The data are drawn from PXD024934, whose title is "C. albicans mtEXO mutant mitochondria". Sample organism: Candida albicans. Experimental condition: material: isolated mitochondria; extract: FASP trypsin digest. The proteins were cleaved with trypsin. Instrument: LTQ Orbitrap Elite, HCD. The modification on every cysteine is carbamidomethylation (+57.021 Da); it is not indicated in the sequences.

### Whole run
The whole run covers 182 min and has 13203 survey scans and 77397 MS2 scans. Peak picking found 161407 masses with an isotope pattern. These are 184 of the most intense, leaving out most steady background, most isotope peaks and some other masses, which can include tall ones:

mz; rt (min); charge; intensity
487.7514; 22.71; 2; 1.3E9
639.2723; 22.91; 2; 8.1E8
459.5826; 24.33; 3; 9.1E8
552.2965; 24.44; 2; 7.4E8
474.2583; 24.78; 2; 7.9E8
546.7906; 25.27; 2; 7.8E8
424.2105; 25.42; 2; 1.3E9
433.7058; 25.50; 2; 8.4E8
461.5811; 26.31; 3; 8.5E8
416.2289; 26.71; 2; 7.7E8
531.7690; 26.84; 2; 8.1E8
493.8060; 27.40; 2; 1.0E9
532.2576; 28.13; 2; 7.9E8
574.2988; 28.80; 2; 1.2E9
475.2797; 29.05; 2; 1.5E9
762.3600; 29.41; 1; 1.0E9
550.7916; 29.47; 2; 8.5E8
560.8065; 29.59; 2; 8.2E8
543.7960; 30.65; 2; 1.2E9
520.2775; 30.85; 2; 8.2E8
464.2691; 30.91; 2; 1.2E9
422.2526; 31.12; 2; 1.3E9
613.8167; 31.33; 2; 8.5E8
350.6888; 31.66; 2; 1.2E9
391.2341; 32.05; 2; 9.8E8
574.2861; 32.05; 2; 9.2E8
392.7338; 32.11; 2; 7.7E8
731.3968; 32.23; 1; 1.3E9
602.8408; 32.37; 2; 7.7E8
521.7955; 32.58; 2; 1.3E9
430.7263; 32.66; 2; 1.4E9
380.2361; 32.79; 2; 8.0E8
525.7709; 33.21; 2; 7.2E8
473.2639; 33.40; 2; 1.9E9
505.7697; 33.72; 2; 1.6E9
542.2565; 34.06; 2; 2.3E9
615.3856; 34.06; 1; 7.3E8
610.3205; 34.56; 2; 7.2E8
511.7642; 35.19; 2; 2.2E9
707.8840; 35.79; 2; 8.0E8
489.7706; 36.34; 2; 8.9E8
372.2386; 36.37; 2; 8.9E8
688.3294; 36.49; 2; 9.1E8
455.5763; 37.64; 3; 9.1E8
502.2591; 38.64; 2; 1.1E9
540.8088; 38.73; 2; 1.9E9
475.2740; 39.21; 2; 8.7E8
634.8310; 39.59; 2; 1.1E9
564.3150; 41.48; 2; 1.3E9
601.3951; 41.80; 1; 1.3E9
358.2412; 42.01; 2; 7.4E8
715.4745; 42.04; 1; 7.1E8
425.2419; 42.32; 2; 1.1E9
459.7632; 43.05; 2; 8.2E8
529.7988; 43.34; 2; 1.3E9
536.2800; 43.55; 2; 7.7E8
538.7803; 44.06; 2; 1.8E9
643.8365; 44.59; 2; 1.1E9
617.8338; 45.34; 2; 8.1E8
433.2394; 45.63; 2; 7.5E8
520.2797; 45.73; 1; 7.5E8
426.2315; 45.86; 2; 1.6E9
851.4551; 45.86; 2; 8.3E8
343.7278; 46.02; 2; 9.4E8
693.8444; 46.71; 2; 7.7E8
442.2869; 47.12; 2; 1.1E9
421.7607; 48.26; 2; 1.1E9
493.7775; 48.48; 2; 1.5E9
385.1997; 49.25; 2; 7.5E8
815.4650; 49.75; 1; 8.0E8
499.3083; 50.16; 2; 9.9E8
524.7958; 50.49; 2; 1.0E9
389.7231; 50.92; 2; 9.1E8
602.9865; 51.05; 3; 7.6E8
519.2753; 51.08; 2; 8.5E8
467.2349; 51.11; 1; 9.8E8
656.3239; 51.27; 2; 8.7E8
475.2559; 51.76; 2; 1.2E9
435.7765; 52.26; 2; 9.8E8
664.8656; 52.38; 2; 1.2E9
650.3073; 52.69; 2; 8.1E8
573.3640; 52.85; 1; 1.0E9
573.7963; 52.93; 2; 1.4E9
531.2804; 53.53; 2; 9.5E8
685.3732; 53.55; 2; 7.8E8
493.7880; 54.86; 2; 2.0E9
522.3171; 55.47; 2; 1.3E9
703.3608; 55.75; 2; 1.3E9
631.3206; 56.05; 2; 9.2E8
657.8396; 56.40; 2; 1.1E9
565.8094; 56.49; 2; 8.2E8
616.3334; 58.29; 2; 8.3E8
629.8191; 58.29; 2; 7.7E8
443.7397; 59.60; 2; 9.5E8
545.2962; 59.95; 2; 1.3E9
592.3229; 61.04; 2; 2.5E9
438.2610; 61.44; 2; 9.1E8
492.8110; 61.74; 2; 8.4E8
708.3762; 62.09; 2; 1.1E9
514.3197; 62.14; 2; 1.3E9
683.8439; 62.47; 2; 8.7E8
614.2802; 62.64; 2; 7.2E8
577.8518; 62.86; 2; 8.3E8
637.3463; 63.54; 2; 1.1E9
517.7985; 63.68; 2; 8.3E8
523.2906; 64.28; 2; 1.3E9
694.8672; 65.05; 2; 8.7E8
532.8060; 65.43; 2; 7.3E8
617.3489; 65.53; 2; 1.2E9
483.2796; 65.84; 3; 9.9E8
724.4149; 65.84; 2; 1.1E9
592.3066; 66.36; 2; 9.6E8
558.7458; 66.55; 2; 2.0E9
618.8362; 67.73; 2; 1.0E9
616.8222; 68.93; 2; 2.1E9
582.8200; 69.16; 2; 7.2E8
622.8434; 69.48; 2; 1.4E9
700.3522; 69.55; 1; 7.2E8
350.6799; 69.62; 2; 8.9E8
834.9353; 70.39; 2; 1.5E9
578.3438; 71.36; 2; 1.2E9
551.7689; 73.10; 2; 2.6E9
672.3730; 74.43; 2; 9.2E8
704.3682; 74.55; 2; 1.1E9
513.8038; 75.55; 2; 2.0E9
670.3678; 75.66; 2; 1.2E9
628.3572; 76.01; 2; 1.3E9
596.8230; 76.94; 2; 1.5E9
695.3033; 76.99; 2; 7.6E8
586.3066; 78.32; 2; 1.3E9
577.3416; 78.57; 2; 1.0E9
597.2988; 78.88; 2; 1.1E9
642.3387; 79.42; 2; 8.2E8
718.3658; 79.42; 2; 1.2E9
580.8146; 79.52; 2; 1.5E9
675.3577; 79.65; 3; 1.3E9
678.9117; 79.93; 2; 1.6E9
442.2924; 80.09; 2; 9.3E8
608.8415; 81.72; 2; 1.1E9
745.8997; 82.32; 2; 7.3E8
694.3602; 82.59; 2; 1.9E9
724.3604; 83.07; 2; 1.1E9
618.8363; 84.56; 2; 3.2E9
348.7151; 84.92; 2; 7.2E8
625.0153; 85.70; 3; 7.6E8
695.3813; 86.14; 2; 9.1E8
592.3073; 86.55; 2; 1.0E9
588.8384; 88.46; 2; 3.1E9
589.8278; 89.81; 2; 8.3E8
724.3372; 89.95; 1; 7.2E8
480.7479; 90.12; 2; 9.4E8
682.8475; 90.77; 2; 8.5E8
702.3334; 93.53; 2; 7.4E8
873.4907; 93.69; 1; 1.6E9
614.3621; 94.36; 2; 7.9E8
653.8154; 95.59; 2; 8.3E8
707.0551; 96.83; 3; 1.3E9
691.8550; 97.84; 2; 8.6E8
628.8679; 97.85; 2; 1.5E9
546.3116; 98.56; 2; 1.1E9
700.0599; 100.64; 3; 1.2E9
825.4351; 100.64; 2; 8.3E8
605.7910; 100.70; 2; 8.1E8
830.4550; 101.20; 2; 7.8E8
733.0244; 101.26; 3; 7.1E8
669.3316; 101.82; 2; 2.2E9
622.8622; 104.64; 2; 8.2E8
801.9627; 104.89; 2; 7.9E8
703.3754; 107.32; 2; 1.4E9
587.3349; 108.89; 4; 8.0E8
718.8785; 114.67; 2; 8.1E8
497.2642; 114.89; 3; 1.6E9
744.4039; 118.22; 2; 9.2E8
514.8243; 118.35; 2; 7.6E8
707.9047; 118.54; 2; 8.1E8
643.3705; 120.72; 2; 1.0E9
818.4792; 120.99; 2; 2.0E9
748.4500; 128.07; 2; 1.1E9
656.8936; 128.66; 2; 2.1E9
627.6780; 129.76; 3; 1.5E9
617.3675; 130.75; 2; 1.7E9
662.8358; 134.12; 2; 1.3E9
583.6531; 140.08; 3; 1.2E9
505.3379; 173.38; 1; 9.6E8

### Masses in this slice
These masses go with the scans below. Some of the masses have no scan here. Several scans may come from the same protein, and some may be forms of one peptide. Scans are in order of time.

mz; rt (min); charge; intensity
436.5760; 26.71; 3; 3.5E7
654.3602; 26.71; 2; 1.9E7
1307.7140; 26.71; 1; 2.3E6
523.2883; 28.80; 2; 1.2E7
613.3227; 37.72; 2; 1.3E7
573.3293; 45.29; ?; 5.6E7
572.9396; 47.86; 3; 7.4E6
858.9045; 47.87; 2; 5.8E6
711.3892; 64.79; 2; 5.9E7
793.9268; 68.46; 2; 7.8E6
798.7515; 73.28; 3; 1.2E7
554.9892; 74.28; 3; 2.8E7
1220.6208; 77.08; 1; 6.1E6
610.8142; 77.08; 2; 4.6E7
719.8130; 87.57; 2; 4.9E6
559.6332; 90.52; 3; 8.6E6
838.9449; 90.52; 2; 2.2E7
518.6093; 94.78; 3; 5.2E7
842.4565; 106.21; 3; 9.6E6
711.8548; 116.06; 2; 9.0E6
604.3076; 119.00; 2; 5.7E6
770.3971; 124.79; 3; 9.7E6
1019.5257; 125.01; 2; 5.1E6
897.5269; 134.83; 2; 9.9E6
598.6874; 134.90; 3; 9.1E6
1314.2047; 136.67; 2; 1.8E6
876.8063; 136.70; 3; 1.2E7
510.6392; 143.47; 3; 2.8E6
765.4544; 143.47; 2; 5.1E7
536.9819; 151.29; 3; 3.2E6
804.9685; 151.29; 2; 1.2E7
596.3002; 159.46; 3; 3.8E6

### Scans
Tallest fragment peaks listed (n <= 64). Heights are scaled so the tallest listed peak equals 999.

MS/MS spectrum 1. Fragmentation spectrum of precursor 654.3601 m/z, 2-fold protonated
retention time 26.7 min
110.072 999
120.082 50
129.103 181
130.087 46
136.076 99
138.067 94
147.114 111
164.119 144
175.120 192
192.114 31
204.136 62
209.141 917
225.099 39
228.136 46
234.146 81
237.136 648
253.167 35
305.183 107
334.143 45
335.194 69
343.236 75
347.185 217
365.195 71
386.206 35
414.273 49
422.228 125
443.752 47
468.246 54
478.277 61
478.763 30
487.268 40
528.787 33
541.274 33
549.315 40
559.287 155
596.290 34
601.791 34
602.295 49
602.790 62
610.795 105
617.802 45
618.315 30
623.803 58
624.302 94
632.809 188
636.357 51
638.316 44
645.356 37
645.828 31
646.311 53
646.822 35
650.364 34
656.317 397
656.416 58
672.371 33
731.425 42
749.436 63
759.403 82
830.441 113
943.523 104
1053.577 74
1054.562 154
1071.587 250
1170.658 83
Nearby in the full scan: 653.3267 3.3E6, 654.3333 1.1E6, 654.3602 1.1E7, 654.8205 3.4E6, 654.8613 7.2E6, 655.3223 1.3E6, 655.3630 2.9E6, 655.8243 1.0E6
Sequences that fit:
1. HVQLASLHSTSK - 0.99
Source protein: Glutamate pyruvate transaminase (ALT1, A0A1D8PJP4)
Fragment annotation:
- imm. H, 110.072
- a2, 209.141
- b2, 237.136
- y10, 1071.587
- b3-H2O, 347.185
- y1-H2O, 129.103
- y5, 559.287
- y10-NH3, 1054.562
- y4, 422.228
- y8, 830.441
- y1, 147.114
- y9, 943.523
- y11, 1170.658
- y7, 759.403
- y2, 234.146
- y10-H2O, 1053.577
- b3, 365.195
- y3, 335.194
- b7, 749.436
- b4, 478.277
- b6, 636.357
- b8++, 443.752
- y1-NH3, 130.087
- VQ internal, 228.136
- b7-H2O, 731.425
- b5, 549.315
- b9++, 487.268
- HS internal, 225.099
- parent-H2O++, 645.356
- b10-H2O++, 528.787
- y6, 672.371
- y5-H2O, 541.274

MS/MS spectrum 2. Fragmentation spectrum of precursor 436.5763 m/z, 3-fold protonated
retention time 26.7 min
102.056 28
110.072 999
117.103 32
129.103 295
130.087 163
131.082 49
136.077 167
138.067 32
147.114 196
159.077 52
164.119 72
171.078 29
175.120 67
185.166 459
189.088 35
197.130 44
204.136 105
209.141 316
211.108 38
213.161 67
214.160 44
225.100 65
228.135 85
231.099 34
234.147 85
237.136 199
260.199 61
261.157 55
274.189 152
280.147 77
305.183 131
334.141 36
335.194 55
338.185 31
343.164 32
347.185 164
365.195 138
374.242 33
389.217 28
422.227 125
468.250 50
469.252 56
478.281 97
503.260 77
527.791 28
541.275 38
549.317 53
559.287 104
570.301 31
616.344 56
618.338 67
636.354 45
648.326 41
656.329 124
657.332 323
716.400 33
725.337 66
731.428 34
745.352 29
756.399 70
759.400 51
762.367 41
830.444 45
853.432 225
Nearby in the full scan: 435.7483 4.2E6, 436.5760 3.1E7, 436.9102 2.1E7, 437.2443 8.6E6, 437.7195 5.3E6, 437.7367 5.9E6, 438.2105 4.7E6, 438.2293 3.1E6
Same neutral mass as scan 1, at another charge and at about the same time. Shared peaks include scan 1's b6, y1, y2, y3, y4, y5, y7 and y8.
Sequences that fit:
1. HVQLASLHSTSK - 0.99
Source protein: Glutamate pyruvate transaminase (ALT1, A0A1D8PJP4)
Fragment annotation:
- imm. H, 110.072
- a2, 209.141
- y1-H2O, 129.103
- b2, 237.136
- y1, 147.114
- b3-H2O, 347.185
- y1-NH3, 130.087
- b3, 365.195
- y4, 422.227
- y5, 559.287
- b4, 478.281
- y2, 234.147
- VQ internal, 228.135
- y5++, 280.147
- b6-H2O, 618.338
- HS internal, 225.100
- y3, 335.194
- b5, 549.317
- AS internal, 159.077
- y7, 759.400
- AS-CO internal, 131.082
- b6, 636.354
- y8, 830.444
- y5-H2O, 541.275
- ST internal, 189.088
- b7-H2O, 731.428
- SLH internal, 338.185
- ST-H2O internal, 171.078

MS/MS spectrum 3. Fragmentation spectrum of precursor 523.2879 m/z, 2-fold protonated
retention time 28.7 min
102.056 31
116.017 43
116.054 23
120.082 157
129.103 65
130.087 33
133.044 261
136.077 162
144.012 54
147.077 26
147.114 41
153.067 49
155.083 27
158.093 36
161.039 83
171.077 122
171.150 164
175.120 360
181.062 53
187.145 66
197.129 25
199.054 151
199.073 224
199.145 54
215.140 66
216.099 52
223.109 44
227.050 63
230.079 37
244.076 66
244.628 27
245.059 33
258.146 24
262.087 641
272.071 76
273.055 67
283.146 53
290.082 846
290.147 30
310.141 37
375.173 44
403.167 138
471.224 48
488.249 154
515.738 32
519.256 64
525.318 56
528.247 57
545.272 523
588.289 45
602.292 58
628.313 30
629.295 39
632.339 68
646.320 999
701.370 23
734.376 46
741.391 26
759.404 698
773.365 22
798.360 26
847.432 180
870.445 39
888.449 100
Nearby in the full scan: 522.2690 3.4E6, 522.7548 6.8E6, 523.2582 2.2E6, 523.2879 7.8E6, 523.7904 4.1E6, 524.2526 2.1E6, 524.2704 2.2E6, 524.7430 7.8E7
Sequences that fit:
1. VVSQITNER - 0.90
Source protein: Myosin-5 (MYO5, Q59MQ0)
Fragment annotation:
- y1, 175.120
- y7, 847.432
- a2, 171.150
- y5, 632.339
- y4, 519.256
- b2, 199.145
- y1-NH3, 158.093
- imm. E, 102.056

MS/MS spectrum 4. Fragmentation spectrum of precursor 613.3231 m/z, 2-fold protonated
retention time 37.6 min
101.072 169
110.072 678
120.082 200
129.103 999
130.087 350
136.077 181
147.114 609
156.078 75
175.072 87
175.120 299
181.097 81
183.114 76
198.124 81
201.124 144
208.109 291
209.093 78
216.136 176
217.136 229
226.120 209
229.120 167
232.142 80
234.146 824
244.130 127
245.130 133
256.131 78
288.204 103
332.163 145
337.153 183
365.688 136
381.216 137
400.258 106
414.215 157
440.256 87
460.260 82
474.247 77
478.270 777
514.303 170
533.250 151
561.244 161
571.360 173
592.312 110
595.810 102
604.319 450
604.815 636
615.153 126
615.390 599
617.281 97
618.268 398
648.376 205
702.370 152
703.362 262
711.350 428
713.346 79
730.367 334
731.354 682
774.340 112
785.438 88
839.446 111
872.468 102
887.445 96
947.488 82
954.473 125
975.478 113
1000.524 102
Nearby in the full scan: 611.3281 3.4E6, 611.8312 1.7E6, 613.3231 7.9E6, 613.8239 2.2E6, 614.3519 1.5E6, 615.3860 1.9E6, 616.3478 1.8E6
Sequences that fit:
1. QPQSHGLPFSK - 0.99
Source protein: Glutamate pyruvate transaminase (ALT1, A0A1D8PJP4)
Fragment annotation:
- y1-H2O, 129.103
- y2, 234.146
- y4, 478.270
- b7-NH3, 731.354
- imm. H, 110.072
- parent-NH3++, 604.815
- y1, 147.114
- parent-H2O++, 604.319
- b6-NH3, 618.268
- y1-NH3, 130.087
- b7-H2O, 730.367
- b2-H2O, 208.109
- PF-CO internal, 217.136
- b2, 226.120
- y6, 648.376
- imm. F, 120.082
- b3-NH3, 337.153
- y2-H2O, 216.136
- a1, 101.072
- b5-NH3, 561.244
- b8-H2O++, 414.215
- PFS internal, 332.163
- y3, 381.216
- b7-H2O++, 365.688
- PF internal, 245.130
- b9-NH3, 975.478
- y9, 1000.524
- y8, 872.468
- b6-H2O, 617.281
- y7, 785.438
- y4-H2O, 460.260
- a2, 198.124
- b2-NH3, 209.093

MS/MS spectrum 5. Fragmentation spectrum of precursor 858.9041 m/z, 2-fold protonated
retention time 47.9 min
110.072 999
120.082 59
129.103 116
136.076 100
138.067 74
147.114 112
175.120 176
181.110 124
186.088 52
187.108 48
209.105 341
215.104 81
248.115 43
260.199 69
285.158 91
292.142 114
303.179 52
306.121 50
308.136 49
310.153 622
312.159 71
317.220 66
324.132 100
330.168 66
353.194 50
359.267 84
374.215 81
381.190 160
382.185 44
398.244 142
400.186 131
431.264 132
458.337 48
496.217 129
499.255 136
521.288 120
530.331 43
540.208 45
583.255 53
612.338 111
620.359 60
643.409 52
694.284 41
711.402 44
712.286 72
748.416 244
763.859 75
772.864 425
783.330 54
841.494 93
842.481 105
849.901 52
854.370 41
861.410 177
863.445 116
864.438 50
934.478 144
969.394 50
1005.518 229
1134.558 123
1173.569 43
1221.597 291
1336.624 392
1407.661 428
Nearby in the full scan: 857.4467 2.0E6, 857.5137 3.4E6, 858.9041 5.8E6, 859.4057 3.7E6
Sequences that fit:
1. TAHADSEAADQVFAQR - 0.99
Source protein: Myosin-5 (MYO5, Q59MQ0)
Fragment annotation:
- imm. H, 110.072
- b3, 310.153
- y13, 1407.661
- y14++, 772.864
- y12, 1336.624
- AH internal, 209.105
- y11, 1221.597
- y6, 748.416
- y9, 1005.518
- y1, 175.120
- b4, 381.190
- y8, 934.478
- b5, 496.217
- AH-CO internal, 181.110
- y10, 1134.558
- y4, 521.288
- y7, 863.445
- b3-H2O, 292.142
- HAD internal, 324.132
- y3, 374.215
- y14-H2O++, 763.859
- b7, 712.286
- y5, 620.359
- imm. F, 120.082
- b8, 783.330
- b6, 583.255
- parent-H2O++, 849.901
- y2, 303.179
- a4, 353.194
- b10, 969.394
- b9, 854.370
- b7-H2O, 694.284

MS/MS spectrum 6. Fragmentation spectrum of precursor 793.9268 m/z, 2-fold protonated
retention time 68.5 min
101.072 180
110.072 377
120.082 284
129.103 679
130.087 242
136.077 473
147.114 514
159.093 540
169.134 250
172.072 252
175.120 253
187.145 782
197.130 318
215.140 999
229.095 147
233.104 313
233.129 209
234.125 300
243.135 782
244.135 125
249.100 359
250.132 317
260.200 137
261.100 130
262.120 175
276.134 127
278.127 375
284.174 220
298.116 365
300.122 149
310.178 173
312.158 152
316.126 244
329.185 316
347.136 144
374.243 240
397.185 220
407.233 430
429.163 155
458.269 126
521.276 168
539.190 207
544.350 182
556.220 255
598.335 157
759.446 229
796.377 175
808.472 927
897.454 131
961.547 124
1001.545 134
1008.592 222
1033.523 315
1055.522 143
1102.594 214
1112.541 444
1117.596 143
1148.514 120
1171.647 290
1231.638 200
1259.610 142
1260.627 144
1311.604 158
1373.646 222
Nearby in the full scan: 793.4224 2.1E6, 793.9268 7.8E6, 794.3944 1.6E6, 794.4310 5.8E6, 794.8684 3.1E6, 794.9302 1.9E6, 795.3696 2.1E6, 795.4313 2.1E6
Sequences that fit:
1. ELIETNQSQGINIK - 0.99
Source protein: Glutamate pyruvate transaminase (ALT1, A0A1D8PJP4)
Fragment annotation:
- a2, 215.140
- b2, 243.135
- y1-H2O, 129.103
- y1, 147.114
- y1-NH3, 130.087
- y3, 374.243
- y7, 759.446
- y10, 1102.594
- y11, 1231.638
- y5, 544.350
- imm. Q, 101.072
- y2, 260.200
- y9, 1001.545
Probably mixed in: TINFGGTEEVVHER/2 at m/z 794.39, with y1 175.120, b3 329.185, y7 897.454, y9 1055.522, y10 1112.541, y11 1259.610

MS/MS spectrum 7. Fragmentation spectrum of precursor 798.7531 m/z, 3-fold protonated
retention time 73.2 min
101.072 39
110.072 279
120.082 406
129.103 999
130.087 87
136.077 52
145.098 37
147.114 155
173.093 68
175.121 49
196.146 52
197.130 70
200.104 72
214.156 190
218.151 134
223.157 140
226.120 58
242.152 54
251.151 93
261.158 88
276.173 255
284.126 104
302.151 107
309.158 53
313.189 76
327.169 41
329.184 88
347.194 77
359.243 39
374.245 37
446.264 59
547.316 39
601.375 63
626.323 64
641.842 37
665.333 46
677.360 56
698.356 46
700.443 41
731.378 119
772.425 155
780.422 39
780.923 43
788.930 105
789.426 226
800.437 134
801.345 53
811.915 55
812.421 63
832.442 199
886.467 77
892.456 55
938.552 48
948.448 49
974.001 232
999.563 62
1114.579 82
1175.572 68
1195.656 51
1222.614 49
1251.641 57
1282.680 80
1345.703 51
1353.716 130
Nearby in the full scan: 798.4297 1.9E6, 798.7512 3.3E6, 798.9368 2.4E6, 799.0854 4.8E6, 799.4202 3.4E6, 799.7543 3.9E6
Sequences that fit:
1. ATFKPADPLTTHDINPQTVEAK - 0.99
Source protein: Glutamate pyruvate transaminase (ALT1, A0A1D8PJP4)
Fragment annotation:
- y1-H2O, 129.103
- imm. F, 120.082
- imm. H, 110.072
- y18++, 974.001
- y15++, 832.442
- y1, 147.114
- y7, 772.425
- y2, 218.151
- b7, 731.378
- b3-H2O, 302.151
- PAD internal, 284.126
- y3-H2O, 329.184
- y1-NH3, 130.087
- y10, 1114.579
- y8, 886.467
- y3, 347.194
- b2, 173.093
- y11++, 626.323
- b15++ iso1, 812.421
- y4, 446.264
- y11, 1251.641
- b15++, 811.915
- PQT-H2O internal, 309.158
- PLTTHD internal, 665.333
- b13++, 698.356
- PQT internal, 327.169
- imm. Q, 101.072
- y5, 547.316
- a2, 145.098

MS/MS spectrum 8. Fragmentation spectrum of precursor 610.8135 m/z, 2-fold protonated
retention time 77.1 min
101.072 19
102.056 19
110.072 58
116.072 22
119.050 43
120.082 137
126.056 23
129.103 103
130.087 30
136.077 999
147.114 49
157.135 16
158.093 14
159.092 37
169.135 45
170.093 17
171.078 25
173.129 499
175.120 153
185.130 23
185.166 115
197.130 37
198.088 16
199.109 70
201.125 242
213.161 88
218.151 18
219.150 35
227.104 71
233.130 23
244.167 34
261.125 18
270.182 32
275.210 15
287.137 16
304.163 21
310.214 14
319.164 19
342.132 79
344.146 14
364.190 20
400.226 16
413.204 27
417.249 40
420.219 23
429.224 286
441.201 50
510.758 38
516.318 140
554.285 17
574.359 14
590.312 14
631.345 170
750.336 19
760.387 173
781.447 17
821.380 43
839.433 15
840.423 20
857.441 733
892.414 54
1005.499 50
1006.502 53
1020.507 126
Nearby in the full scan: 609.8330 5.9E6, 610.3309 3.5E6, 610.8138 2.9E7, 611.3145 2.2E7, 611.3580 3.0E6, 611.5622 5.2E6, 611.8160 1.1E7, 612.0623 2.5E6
Sequences that fit:
1. SLYPEDVIER - 0.99
Source protein: Glutamate pyruvate transaminase (ALT1, A0A1D8PJP4)
Fragment annotation:
- imm. Y, 136.077
- y7, 857.441
- a2, 173.129
- y7++, 429.224
- b2, 201.125
- y6, 760.387
- y5, 631.345
- y1, 175.120
- y4, 516.318
- y8, 1020.507
- VI-CO internal, 185.166
- VI internal, 213.161
- PED internal, 342.132
- PE internal, 227.104
- PE-CO internal, 199.109
- PEDV internal, 441.201
- y3, 417.249
- y8++, 510.758
- YP-CO internal, 233.130
- y7-H2O++, 420.219
- y2, 304.163
- b3, 364.190
- y7-NH3, 840.423
- imm. E, 102.056
- YP internal, 261.125
- PEDVI internal, 554.285
- y2-NH3, 287.137
- y7-H2O, 839.433
- y1-NH3, 158.093
- EDV internal, 344.146

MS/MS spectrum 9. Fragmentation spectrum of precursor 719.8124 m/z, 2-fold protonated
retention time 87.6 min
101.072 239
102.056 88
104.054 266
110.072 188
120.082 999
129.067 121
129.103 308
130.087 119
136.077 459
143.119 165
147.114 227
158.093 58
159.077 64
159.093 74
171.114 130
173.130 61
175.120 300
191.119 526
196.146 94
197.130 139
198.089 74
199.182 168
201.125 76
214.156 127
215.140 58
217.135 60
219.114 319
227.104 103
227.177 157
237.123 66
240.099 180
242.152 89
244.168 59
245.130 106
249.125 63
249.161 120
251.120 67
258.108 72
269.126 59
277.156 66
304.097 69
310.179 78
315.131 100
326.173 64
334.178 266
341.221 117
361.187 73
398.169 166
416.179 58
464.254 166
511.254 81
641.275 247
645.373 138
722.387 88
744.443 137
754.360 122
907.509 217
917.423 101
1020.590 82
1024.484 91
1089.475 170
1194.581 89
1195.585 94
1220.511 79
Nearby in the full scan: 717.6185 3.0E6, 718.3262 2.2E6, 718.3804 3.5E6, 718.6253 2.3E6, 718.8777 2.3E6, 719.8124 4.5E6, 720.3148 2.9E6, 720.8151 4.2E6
Sequences that fit:
1. AFMGDYLGCNYK - 0.99
Source protein: Myosin-5 (MYO5, Q59MQ0)
Fragment annotation:
- imm. F, 120.082
- a2, 191.119
- imm. Y, 136.077
- b2, 219.114
- y1-H2O, 129.103
- YLG internal, 334.178
- imm. M, 104.054
- y5, 641.275
- y1, 147.114
- y9, 1089.475
- y6, 754.360
- y1-NH3, 130.087
- y7, 917.423
- y10, 1220.511
- y2, 310.179
- MGD internal, 304.097

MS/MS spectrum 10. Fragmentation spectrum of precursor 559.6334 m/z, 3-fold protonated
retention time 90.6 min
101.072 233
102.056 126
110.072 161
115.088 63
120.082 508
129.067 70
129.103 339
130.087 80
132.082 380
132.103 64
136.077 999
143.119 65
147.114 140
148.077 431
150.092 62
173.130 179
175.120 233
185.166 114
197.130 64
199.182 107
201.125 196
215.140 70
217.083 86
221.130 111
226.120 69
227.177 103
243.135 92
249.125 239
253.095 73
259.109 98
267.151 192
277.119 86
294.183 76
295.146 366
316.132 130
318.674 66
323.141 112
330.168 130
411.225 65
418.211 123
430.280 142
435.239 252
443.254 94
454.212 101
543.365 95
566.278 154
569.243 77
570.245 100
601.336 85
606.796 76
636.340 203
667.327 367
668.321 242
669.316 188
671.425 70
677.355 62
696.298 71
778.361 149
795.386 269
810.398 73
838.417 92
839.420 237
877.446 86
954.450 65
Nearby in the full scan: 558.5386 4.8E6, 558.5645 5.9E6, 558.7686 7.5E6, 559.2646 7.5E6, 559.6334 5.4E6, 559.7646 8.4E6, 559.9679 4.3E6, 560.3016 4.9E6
Sequences that fit:
1. ILSELIEQDPQTYK - 0.90
Source protein: Glutamate pyruvate transaminase (ALT1, A0A1D8PJP4)
Fragment annotation:
- imm. Y, 136.077
- y1-H2O, 129.103
- imm. Q, 101.072
- y5, 636.340
- y1, 147.114
- imm. E, 102.056
- a2, 199.182
- b2, 227.177
- b4, 443.254
- y1-NH3, 130.087
- y5++, 318.674
- y3, 411.225

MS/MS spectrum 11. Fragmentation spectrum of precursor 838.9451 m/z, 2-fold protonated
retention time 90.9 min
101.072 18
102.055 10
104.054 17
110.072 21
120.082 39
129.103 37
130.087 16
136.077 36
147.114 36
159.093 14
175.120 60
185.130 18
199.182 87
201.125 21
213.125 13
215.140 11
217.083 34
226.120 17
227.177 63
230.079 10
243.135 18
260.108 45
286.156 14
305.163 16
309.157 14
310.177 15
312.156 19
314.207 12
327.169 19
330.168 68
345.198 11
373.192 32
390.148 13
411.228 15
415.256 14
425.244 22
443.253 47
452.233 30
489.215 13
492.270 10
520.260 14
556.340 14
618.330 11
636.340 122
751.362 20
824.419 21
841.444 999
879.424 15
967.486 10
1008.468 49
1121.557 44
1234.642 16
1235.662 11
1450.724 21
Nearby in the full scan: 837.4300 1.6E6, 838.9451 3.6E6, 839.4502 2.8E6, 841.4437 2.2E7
The same neutral mass as scan 10, in a different charge state and at about the same time. The peaks in common include scan 10's b2, b4, y1, y3 and y5.
Sequences that fit:
1. ILSELIEQDPQTYK - 0.99
Source protein: Glutamate pyruvate transaminase (ALT1, A0A1D8PJP4)
Fragment annotation:
- y5, 636.340
- a2, 199.182
- LSE internal, 330.168
- b2, 227.177
- y8, 1008.468
- b4, 443.253
- y9, 1121.557
- y1-H2O, 129.103
- imm. Y, 136.077
- y1, 147.114
- b4-H2O, 425.244
- y12, 1450.724
- y6, 751.362
- PQT internal, 327.169
- LSE-H2O internal, 312.156
- imm. Q, 101.072
- y10, 1234.642
- y1-NH3, 130.087
- y7, 879.424
- y2, 310.177
- y3, 411.228
- PQT-H2O internal, 309.157
- a4, 415.256
- b5, 556.340
- b3, 314.207
- y5-H2O, 618.330
- imm. E, 102.055

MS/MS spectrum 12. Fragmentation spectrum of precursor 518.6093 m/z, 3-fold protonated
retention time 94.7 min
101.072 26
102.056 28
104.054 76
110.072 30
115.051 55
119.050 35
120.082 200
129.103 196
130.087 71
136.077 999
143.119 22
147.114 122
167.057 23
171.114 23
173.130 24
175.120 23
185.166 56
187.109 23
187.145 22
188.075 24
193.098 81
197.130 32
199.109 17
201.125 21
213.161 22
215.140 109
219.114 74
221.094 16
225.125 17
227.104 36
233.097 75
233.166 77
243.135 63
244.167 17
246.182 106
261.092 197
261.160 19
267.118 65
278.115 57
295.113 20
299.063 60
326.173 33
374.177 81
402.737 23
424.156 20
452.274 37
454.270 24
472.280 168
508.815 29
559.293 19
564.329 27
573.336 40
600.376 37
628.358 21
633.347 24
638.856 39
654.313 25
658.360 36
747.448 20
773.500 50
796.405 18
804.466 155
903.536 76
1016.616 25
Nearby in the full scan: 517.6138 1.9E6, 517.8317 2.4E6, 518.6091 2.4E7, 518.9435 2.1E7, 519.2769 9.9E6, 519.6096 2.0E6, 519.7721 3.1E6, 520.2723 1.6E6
Sequences that fit:
1. GGYMELVGFKPEVK - 0.99
Source protein: Glutamate pyruvate transaminase (ALT1, A0A1D8PJP4)
Fragment annotation:
- imm. Y, 136.077
- imm. F, 120.082
- ME internal, 261.092
- y1-H2O, 129.103
- y4, 472.280
- y7, 804.466
- y1, 147.114
- EL-CO internal, 215.140
- y2, 246.182
- MEL internal, 374.177
- GY-CO internal, 193.098
- imm. M, 104.054
- y8, 903.536
- ME-CO internal, 233.097
- y1-NH3, 130.087
- YM-CO internal, 267.118
- EL internal, 243.135
- b3, 278.115
- LV-CO internal, 185.166
- b2, 115.051
- y10++, 573.336
- y11++, 638.856
- y8++, 452.274
- y5, 600.376
- PE internal, 227.104
- PEV internal, 326.173
- y9++, 508.815
- imm. E, 102.056
- y10-H2O++, 564.329
- y9, 1016.616
- y4-H2O, 454.270
- y7++, 402.737
- LV internal, 213.161
- YME internal, 424.156
- y6, 747.448
- YM internal, 295.113
- EL-H2O internal, 225.125
- PE-CO internal, 199.109
- GY internal, 221.094

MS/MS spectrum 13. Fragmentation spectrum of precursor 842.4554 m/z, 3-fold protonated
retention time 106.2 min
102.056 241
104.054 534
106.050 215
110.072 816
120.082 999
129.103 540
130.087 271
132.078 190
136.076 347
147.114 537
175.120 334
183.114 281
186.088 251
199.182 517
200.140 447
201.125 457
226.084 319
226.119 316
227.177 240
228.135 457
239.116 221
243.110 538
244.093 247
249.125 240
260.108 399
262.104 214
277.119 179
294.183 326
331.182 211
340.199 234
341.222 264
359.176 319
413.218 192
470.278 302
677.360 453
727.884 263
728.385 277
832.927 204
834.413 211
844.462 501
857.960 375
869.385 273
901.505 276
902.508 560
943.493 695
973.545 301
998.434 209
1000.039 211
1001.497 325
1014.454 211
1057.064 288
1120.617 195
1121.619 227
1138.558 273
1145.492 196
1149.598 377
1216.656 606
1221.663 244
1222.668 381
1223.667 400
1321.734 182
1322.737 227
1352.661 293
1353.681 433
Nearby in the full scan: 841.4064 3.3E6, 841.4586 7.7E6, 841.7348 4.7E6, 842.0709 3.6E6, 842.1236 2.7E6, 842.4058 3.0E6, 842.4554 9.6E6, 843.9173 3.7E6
Sequences that fit:
1. IINANIGNPQQLEQRPLTWYR at M+1 - 0.90
Source protein: Glutamate pyruvate transaminase (ALT1, A0A1D8PJP4)
Fragment annotation:
- y15++, 943.493
- a2, 199.182
- y19++, 1149.598
- y13++, 857.960
- imm. Y, 136.076
- y1, 175.120
- y7-H2O, 973.545
- y17++, 1057.064
- b3, 341.222
- imm. E, 102.056
- b2, 227.177
- y16++, 1000.039

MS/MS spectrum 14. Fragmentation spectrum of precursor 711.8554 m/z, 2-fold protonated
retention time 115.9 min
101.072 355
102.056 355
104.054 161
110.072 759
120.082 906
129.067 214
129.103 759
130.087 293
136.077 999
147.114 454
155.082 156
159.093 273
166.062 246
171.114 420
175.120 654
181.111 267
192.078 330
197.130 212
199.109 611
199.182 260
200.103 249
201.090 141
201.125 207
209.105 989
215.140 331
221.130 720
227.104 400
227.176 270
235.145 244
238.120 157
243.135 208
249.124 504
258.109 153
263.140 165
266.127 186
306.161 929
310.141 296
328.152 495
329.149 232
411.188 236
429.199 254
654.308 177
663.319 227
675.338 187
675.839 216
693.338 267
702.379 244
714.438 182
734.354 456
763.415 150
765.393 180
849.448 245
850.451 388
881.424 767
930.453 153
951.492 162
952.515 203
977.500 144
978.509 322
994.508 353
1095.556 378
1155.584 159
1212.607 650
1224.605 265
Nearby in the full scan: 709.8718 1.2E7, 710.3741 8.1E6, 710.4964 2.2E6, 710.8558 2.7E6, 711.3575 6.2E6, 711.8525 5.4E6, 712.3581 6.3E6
Sequences that fit:
1. TPETLFALEDMR - 0.99
Source protein: Myosin-5 (MYO5, Q59MQ0)
Fragment annotation:
- y2, 306.161
- imm. F, 120.082
- y7, 881.424
- y1, 175.120
- b2, 199.109
- b3, 328.152
- y6, 734.354
- a2, 171.114
- y9, 1095.556
- imm. E, 102.056
- y8, 994.508
- b3-H2O, 310.141
- y10, 1224.605
- b4, 429.199
- b4-H2O, 411.188
- y5, 663.319
- imm. M, 104.054

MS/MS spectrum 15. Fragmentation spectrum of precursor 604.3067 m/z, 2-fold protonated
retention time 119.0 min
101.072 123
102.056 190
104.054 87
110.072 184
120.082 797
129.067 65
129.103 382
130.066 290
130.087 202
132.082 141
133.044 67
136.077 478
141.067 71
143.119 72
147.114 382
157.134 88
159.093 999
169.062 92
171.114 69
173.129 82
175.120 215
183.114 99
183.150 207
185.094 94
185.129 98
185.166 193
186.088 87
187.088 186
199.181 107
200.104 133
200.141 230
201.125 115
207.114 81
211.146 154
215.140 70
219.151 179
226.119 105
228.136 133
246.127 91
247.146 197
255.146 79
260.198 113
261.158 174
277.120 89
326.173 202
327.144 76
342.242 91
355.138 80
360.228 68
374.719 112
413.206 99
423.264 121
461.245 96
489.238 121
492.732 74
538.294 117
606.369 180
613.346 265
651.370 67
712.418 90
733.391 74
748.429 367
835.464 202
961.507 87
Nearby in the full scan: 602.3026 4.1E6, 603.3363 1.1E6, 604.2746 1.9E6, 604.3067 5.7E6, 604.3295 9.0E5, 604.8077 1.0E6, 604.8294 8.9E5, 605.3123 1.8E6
Sequences that fit:
1. EGWSPIDYLK - 0.99
Source protein: Myosin-5 (MYO5, Q59MQ0)
Fragment annotation:
- imm. W, 159.093
- imm. Y, 136.077
- y1-H2O, 129.103
- y1, 147.114
- y6, 748.429
- PID internal, 326.173
- y7, 835.464
- y1-NH3, 130.087
- a1, 102.056
- PIDY internal, 489.238
- y3, 423.264
- y4, 538.294
- y2, 260.198
- y6++, 374.719
- SPID internal, 413.206
- b2-H2O, 169.062
- b3-H2O, 355.138
- y5, 651.370

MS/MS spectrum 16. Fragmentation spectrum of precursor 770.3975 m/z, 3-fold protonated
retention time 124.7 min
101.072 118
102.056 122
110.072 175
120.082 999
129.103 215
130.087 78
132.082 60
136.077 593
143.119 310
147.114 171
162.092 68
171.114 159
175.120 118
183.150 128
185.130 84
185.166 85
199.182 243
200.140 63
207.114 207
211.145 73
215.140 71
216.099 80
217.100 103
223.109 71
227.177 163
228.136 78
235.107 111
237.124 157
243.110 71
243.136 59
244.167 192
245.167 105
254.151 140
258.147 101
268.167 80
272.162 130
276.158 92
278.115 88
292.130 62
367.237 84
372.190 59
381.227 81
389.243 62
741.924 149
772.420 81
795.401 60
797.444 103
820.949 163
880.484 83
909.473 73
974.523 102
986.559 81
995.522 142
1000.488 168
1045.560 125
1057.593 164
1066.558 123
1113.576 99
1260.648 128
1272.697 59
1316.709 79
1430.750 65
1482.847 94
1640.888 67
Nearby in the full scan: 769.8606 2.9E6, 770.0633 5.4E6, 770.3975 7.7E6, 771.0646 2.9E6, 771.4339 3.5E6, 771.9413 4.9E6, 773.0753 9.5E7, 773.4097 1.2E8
Sequences that fit:
1. FSEGNYQPIAAHITNYLLEK at M+1 - 0.90
Source protein: Myosin-5 (MYO5, Q59MQ0)
Fragment annotation:
- imm. F, 120.082
- imm. Y, 136.077
- y1-H2O, 129.103
- a2, 207.114
- imm. H, 110.072
- y1, 147.114
- y13++, 741.924
- imm. E, 102.056
- imm. Q, 101.072
- b2, 235.107
- b2-H2O, 217.100
- y14-NH3++, 797.444
- y2-H2O, 258.147
- y13, 1482.847
- y2, 276.158
- y7, 880.484
- y1-NH3, 130.087
- y3, 389.243
- y11, 1272.697

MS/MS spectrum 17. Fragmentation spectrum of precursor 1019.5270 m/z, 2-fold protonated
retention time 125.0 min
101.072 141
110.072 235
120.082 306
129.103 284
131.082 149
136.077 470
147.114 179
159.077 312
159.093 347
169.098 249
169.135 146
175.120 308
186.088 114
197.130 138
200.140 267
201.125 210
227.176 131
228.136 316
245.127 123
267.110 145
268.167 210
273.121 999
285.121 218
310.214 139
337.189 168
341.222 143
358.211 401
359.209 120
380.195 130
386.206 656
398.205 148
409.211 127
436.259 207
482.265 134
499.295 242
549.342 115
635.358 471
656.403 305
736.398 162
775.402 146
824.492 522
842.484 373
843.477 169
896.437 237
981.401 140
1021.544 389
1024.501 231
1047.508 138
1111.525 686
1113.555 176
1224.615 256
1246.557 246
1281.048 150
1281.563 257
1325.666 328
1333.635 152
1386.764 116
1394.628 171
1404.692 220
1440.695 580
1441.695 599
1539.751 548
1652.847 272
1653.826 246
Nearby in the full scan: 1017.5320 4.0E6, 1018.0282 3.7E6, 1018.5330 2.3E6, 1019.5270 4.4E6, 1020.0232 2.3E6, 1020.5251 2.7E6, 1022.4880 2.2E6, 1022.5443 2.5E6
Sequences that fit:
1. SANILVDTLSQCTPSYIR - 0.99
Source protein: Myosin-5 (MYO5, Q59MQ0)
Fragment annotation:
- b3, 273.121
- y9, 1111.525
- b4, 386.206
- y12 iso1, 1441.695
- y12, 1440.695
- y13, 1539.751
- y5, 635.358
- imm. Y, 136.077
- a4, 358.211
- y11, 1325.666
- NI internal, 228.136
- b2, 159.077
- y1, 175.120
- y14, 1652.847
- NI-CO internal, 200.140
- y10, 1224.615
- b5, 499.295
- y7, 896.437
- y8, 1024.501
- LS internal, 201.125
- y6, 736.398
- a2, 131.082
- NIL internal, 341.222
- imm. Q, 101.072
- b5-NH3, 482.265
- IL internal, 227.176
- a3, 245.127
- AN internal, 186.088

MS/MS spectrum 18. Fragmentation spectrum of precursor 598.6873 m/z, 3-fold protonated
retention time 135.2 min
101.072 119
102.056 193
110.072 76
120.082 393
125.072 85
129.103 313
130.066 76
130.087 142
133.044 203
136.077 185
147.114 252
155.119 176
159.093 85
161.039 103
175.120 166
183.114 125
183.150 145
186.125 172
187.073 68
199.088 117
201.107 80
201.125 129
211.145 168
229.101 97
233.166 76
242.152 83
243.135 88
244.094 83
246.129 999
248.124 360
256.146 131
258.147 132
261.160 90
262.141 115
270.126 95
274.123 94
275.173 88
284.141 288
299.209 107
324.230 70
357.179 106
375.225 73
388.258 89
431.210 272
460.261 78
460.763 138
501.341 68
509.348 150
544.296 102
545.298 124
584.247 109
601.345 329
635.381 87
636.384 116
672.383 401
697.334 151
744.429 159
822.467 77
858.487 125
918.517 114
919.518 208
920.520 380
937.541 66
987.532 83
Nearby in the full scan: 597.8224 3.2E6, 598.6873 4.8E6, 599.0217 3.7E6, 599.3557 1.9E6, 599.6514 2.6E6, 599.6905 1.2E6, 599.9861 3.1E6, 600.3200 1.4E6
Sequences that fit:
1. GKIPIIADELNELIQK - 0.99
Source protein: Glutamate pyruvate transaminase (ALT1, A0A1D8PJP4)
Fragment annotation:
- b9-NH3, 920.520
- y1-H2O, 129.103
- y1, 147.114
- imm. E, 102.056
- b2, 186.125
- y6, 744.429
- b5, 509.348
- y1-NH3, 130.087
- b9-NH3++, 460.763
- y2-NH3, 258.147
- imm. Q, 101.072
- b3, 299.209
- ELN internal, 357.179
- y3, 388.258
- y2, 275.173
- IPI internal, 324.230
- y4, 501.341
- b9, 937.541

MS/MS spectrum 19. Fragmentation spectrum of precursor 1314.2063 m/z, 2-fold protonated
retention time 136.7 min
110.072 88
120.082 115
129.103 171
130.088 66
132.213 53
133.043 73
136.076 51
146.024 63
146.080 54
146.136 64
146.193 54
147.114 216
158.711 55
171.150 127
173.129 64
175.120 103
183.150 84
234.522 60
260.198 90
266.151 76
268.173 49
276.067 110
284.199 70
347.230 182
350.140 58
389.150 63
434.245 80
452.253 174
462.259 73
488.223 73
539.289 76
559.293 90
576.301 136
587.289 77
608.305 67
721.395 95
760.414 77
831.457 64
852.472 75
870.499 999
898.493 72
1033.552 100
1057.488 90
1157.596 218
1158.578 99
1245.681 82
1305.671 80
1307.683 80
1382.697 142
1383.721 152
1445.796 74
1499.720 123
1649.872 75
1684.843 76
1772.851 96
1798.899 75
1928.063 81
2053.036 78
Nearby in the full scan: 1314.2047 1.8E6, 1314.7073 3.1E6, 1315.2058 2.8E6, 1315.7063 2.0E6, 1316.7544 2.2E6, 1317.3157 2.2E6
Sequences that fit:
1. VVCDLIEATRPQPGLFAALNDSIK - 0.90
Source protein: Myosin-5 (MYO5, Q59MQ0)
Fragment annotation:
- b10, 1157.596
- y1, 147.114
- y3, 347.230
- y1-H2O, 129.103
- b12, 1382.697
- y5, 576.301
- a2, 171.150
- imm. F, 120.082
- y2, 260.198
- a5, 559.293
- y12, 1245.681
- parent-NH3++, 1305.671
- b5, 587.289
- y7, 760.414
- b15, 1649.872
- y4, 462.259
- imm. C(cam), 133.043
- y1-NH3, 130.088
- y8, 831.457
- CDL internal, 389.150

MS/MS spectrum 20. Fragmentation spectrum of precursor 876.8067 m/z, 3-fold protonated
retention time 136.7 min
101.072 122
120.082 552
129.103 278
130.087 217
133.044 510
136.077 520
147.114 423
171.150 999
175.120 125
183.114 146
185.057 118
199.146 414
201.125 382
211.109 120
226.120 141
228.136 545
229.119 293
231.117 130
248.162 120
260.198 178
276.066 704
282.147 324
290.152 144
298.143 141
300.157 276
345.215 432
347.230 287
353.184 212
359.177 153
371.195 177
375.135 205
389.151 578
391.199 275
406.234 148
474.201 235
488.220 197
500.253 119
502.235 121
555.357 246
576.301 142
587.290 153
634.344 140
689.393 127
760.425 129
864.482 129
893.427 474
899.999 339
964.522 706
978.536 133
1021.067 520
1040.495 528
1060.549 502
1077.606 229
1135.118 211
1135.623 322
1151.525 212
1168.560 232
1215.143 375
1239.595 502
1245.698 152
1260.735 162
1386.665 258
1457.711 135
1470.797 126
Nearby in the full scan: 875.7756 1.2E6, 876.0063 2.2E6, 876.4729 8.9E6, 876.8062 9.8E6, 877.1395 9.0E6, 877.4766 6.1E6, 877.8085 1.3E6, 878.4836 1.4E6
Sequences that fit:
1. VVCDLIEATRPQPGLFAALNDSIK at M+1 - 0.99
Source protein: Myosin-5 (MYO5, Q59MQ0)
Fragment annotation:
- a2, 171.150
- y18++, 964.522
- CDL internal, 389.151
- imm. F, 120.082
- y19++, 1021.067
- imm. C(cam), 133.044
- y1, 147.114
- b2, 199.146
- y22++, 1215.143
- y17++, 899.999
- y21++ iso1, 1135.623
- y3, 347.230
- y1-H2O, 129.103
- b4, 474.201
- y20++, 1077.606
- y1-NH3, 130.087
- y21++, 1135.118
- VCD internal, 375.135
- VCDL internal, 488.220
- y2, 260.198
- b3, 359.177
- b5, 587.290
- y12, 1245.698
- FAA internal, 290.152
- y5, 576.301
- y9, 978.536
- y7, 760.425
- y16++, 864.482
- y6, 689.393
- y14, 1470.797
- imm. Q, 101.072
- CDLI internal, 502.235

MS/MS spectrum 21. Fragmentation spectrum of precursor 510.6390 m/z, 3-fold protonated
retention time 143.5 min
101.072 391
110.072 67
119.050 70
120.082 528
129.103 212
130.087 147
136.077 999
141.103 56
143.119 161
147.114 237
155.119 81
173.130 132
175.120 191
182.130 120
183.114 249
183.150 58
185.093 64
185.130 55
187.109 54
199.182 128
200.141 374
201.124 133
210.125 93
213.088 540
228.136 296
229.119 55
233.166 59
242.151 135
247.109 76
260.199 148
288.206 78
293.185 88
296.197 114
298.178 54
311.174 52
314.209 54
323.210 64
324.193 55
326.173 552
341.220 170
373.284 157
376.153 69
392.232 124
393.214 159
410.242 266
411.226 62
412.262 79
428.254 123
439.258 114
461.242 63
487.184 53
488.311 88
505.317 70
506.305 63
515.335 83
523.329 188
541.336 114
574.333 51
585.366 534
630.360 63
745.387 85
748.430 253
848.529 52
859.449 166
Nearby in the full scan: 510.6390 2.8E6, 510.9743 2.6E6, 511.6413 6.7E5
Sequences that fit:
1. QVLSLLQYPDLLK - 0.99
Source protein: Glutamate pyruvate transaminase (ALT1, A0A1D8PJP4)
Fragment annotation:
- imm. Y, 136.077
- PDL internal, 326.173
- PD internal, 213.088
- y5, 585.366
- a1, 101.072
- a2, 200.141
- b2, 228.136
- b4-H2O, 410.242
- y6, 748.430
- LS-H2O internal, 183.114
- y1, 147.114
- y1-H2O, 129.103
- b5-H2O, 523.329
- b3, 341.220
- y3, 373.284
- y2, 260.199
- y1-NH3, 130.087
- LQ internal, 242.151
- LS internal, 201.124
- LS-CO internal, 173.130
- b4, 428.254
- PDLL internal, 439.258
- b5, 541.336
- LSL-H2O internal, 296.197
- b2-H2O, 210.125
- y4, 488.311
- y5++, 293.185
- YPD internal, 376.153
- b3-H2O, 323.210
- PD-CO internal, 185.093
- b4-NH3, 411.226
- DL internal, 229.119
- b3-NH3, 324.193
- LSL internal, 314.209

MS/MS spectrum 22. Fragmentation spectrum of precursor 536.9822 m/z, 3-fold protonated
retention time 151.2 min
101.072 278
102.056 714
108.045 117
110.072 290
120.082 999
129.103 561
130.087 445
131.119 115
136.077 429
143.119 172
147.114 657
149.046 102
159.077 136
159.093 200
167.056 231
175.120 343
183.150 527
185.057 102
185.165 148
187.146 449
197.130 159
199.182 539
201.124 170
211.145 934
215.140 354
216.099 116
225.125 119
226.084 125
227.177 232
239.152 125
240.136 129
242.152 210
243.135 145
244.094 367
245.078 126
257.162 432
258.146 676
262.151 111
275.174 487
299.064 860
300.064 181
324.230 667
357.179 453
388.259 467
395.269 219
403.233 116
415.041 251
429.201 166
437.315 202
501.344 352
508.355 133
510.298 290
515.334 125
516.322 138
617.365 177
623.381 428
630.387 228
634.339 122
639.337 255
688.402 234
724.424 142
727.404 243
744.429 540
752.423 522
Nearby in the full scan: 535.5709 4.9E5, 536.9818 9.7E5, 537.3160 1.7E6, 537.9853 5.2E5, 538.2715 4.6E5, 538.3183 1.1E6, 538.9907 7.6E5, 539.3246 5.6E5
Relative to scan 18, the neutral mass is about 185.12 Da lighter. The peaks in common include that scan's y1, y2, y3, y4 and y6. Moved by the same mass: scan 18's b5 to 324.230 (b3 here), b9 to 752.423 (b7 here).
Sequences that fit:
1. IPIIADELNELIQK - 0.98
Source protein: Glutamate pyruvate transaminase (ALT1, A0A1D8PJP4)
Fragment annotation:
- b2, 211.145
- imm. E, 102.056
- y2-NH3, 258.146
- b3, 324.230
- y1, 147.114
- y1-H2O, 129.103
- y6, 744.429
- a2, 183.150
- b7, 752.423
- y2, 275.174
- y3, 388.259
- ELN internal, 357.179
- y1-NH3, 130.087
- y2-H2O, 257.162
- b6, 623.381
- y4, 501.344
- PIIAD internal, 510.298
- imm. Q, 101.072
- PIIADE internal, 639.337
- y6-NH3, 727.404
- y5, 630.387
- PIIA internal, 395.269
- b4, 437.315
- IADE internal, 429.201
- b5, 508.355

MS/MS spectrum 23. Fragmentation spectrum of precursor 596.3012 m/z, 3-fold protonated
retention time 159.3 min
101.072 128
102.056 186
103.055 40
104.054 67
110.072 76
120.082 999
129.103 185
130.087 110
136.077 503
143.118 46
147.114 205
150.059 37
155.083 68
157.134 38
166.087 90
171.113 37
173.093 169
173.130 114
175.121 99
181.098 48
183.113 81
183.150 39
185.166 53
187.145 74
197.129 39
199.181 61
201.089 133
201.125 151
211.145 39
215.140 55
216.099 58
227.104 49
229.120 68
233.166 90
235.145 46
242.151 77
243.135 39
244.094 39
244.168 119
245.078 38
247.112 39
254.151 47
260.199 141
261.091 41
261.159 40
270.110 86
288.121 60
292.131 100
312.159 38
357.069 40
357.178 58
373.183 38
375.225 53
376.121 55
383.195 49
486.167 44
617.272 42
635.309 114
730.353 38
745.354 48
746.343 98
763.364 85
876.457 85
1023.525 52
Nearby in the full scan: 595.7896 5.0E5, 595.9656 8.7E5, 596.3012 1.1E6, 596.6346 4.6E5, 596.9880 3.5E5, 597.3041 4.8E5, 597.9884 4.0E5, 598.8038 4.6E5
Sequences that fit:
1. AESLYQAFLQMEDIK at M+1 - 0.99
Source protein: Glutamate pyruvate transaminase (ALT1, A0A1D8PJP4)
Fragment annotation:
- imm. F, 120.082
- imm. Y, 136.077
- y1, 147.114
- imm. E, 102.056
- y1-H2O, 129.103
- a2, 173.093
- SL internal, 201.125
- y2, 260.199
- b2, 201.089
- imm. Q, 101.072
- SL-CO internal, 173.130
- y5, 635.309
- y1-NH3, 130.087
- YQ internal, 292.131
- b7-NH3, 746.343
- b3-H2O, 270.110
- y7, 876.457
- b7, 763.364
- SL-H2O internal, 183.113
- LQ internal, 242.151
- DI internal, 229.120
- imm. M, 104.054
- b3, 288.121
- MED internal, 376.121
- y3, 375.225
- b9, 1023.525
- b4-H2O, 383.195
- b7-H2O, 745.354
- ME internal, 261.091
- y6-H2O++, 373.183
- ED internal, 245.078

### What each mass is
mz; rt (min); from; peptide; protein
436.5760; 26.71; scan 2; HVQLASLHSTSK; ALT1
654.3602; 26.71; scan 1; HVQLASLHSTSK; ALT1
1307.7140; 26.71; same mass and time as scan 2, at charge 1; HVQLASLHSTSK; ALT1
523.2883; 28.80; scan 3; VVSQITNER; MYO5
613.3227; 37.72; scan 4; QPQSHGLPFSK; ALT1
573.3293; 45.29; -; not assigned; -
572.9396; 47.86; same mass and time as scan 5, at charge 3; TAHADSEAADQVFAQR; MYO5
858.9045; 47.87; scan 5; TAHADSEAADQVFAQR; MYO5
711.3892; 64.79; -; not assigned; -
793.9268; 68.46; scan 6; ELIETNQSQGINIK; ALT1
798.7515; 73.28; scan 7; ATFKPADPLTTHDINPQTVEAK; ALT1
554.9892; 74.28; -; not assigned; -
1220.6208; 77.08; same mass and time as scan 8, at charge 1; SLYPEDVIER; ALT1
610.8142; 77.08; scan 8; SLYPEDVIER; ALT1
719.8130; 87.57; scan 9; AFMGDYLGCNYK; MYO5
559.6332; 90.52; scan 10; ILSELIEQDPQTYK; ALT1
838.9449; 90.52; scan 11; ILSELIEQDPQTYK; ALT1
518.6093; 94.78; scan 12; GGYMELVGFKPEVK; ALT1
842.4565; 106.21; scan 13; IINANIGNPQQLEQRPLTWYR at M+1; ALT1
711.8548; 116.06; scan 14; TPETLFALEDMR; MYO5
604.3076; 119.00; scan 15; EGWSPIDYLK; MYO5
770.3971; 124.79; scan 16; FSEGNYQPIAAHITNYLLEK at M+1; MYO5
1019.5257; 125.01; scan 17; SANILVDTLSQCTPSYIR; MYO5
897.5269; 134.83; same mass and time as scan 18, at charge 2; GKIPIIADELNELIQK; ALT1
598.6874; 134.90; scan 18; GKIPIIADELNELIQK; ALT1
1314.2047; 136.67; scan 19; VVCDLIEATRPQPGLFAALNDSIK; MYO5
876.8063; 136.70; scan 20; VVCDLIEATRPQPGLFAALNDSIK at M+1; MYO5
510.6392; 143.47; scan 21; QVLSLLQYPDLLK; ALT1
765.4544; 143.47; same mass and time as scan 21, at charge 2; QVLSLLQYPDLLK; ALT1
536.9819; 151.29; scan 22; IPIIADELNELIQK; ALT1
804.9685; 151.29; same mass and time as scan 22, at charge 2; IPIIADELNELIQK; ALT1
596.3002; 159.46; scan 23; AESLYQAFLQMEDIK at M+1; ALT1

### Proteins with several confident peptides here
- Scans 1, 2, 4, 6, 7, 8, 10, 11, 12, 13, 18, 21, 22 and 23: 12 peptides of Glutamate pyruvate transaminase (ALT1, A0A1D8PJP4). These scans cover residues 27-48, 53-113, 122-131, 242-255, 310-335, 345-358 and 411-425 of its 520 residues.
- Scans 3, 5, 9, 14, 15, 16, 17, 19 and 20: 8 peptides of Myosin-5 (MYO5, Q59MQ0). These scans cover residues 204-223, 226-234, 476-515, 603-620, 719-730, 799-810 and 1203-1212 of its 1316 residues.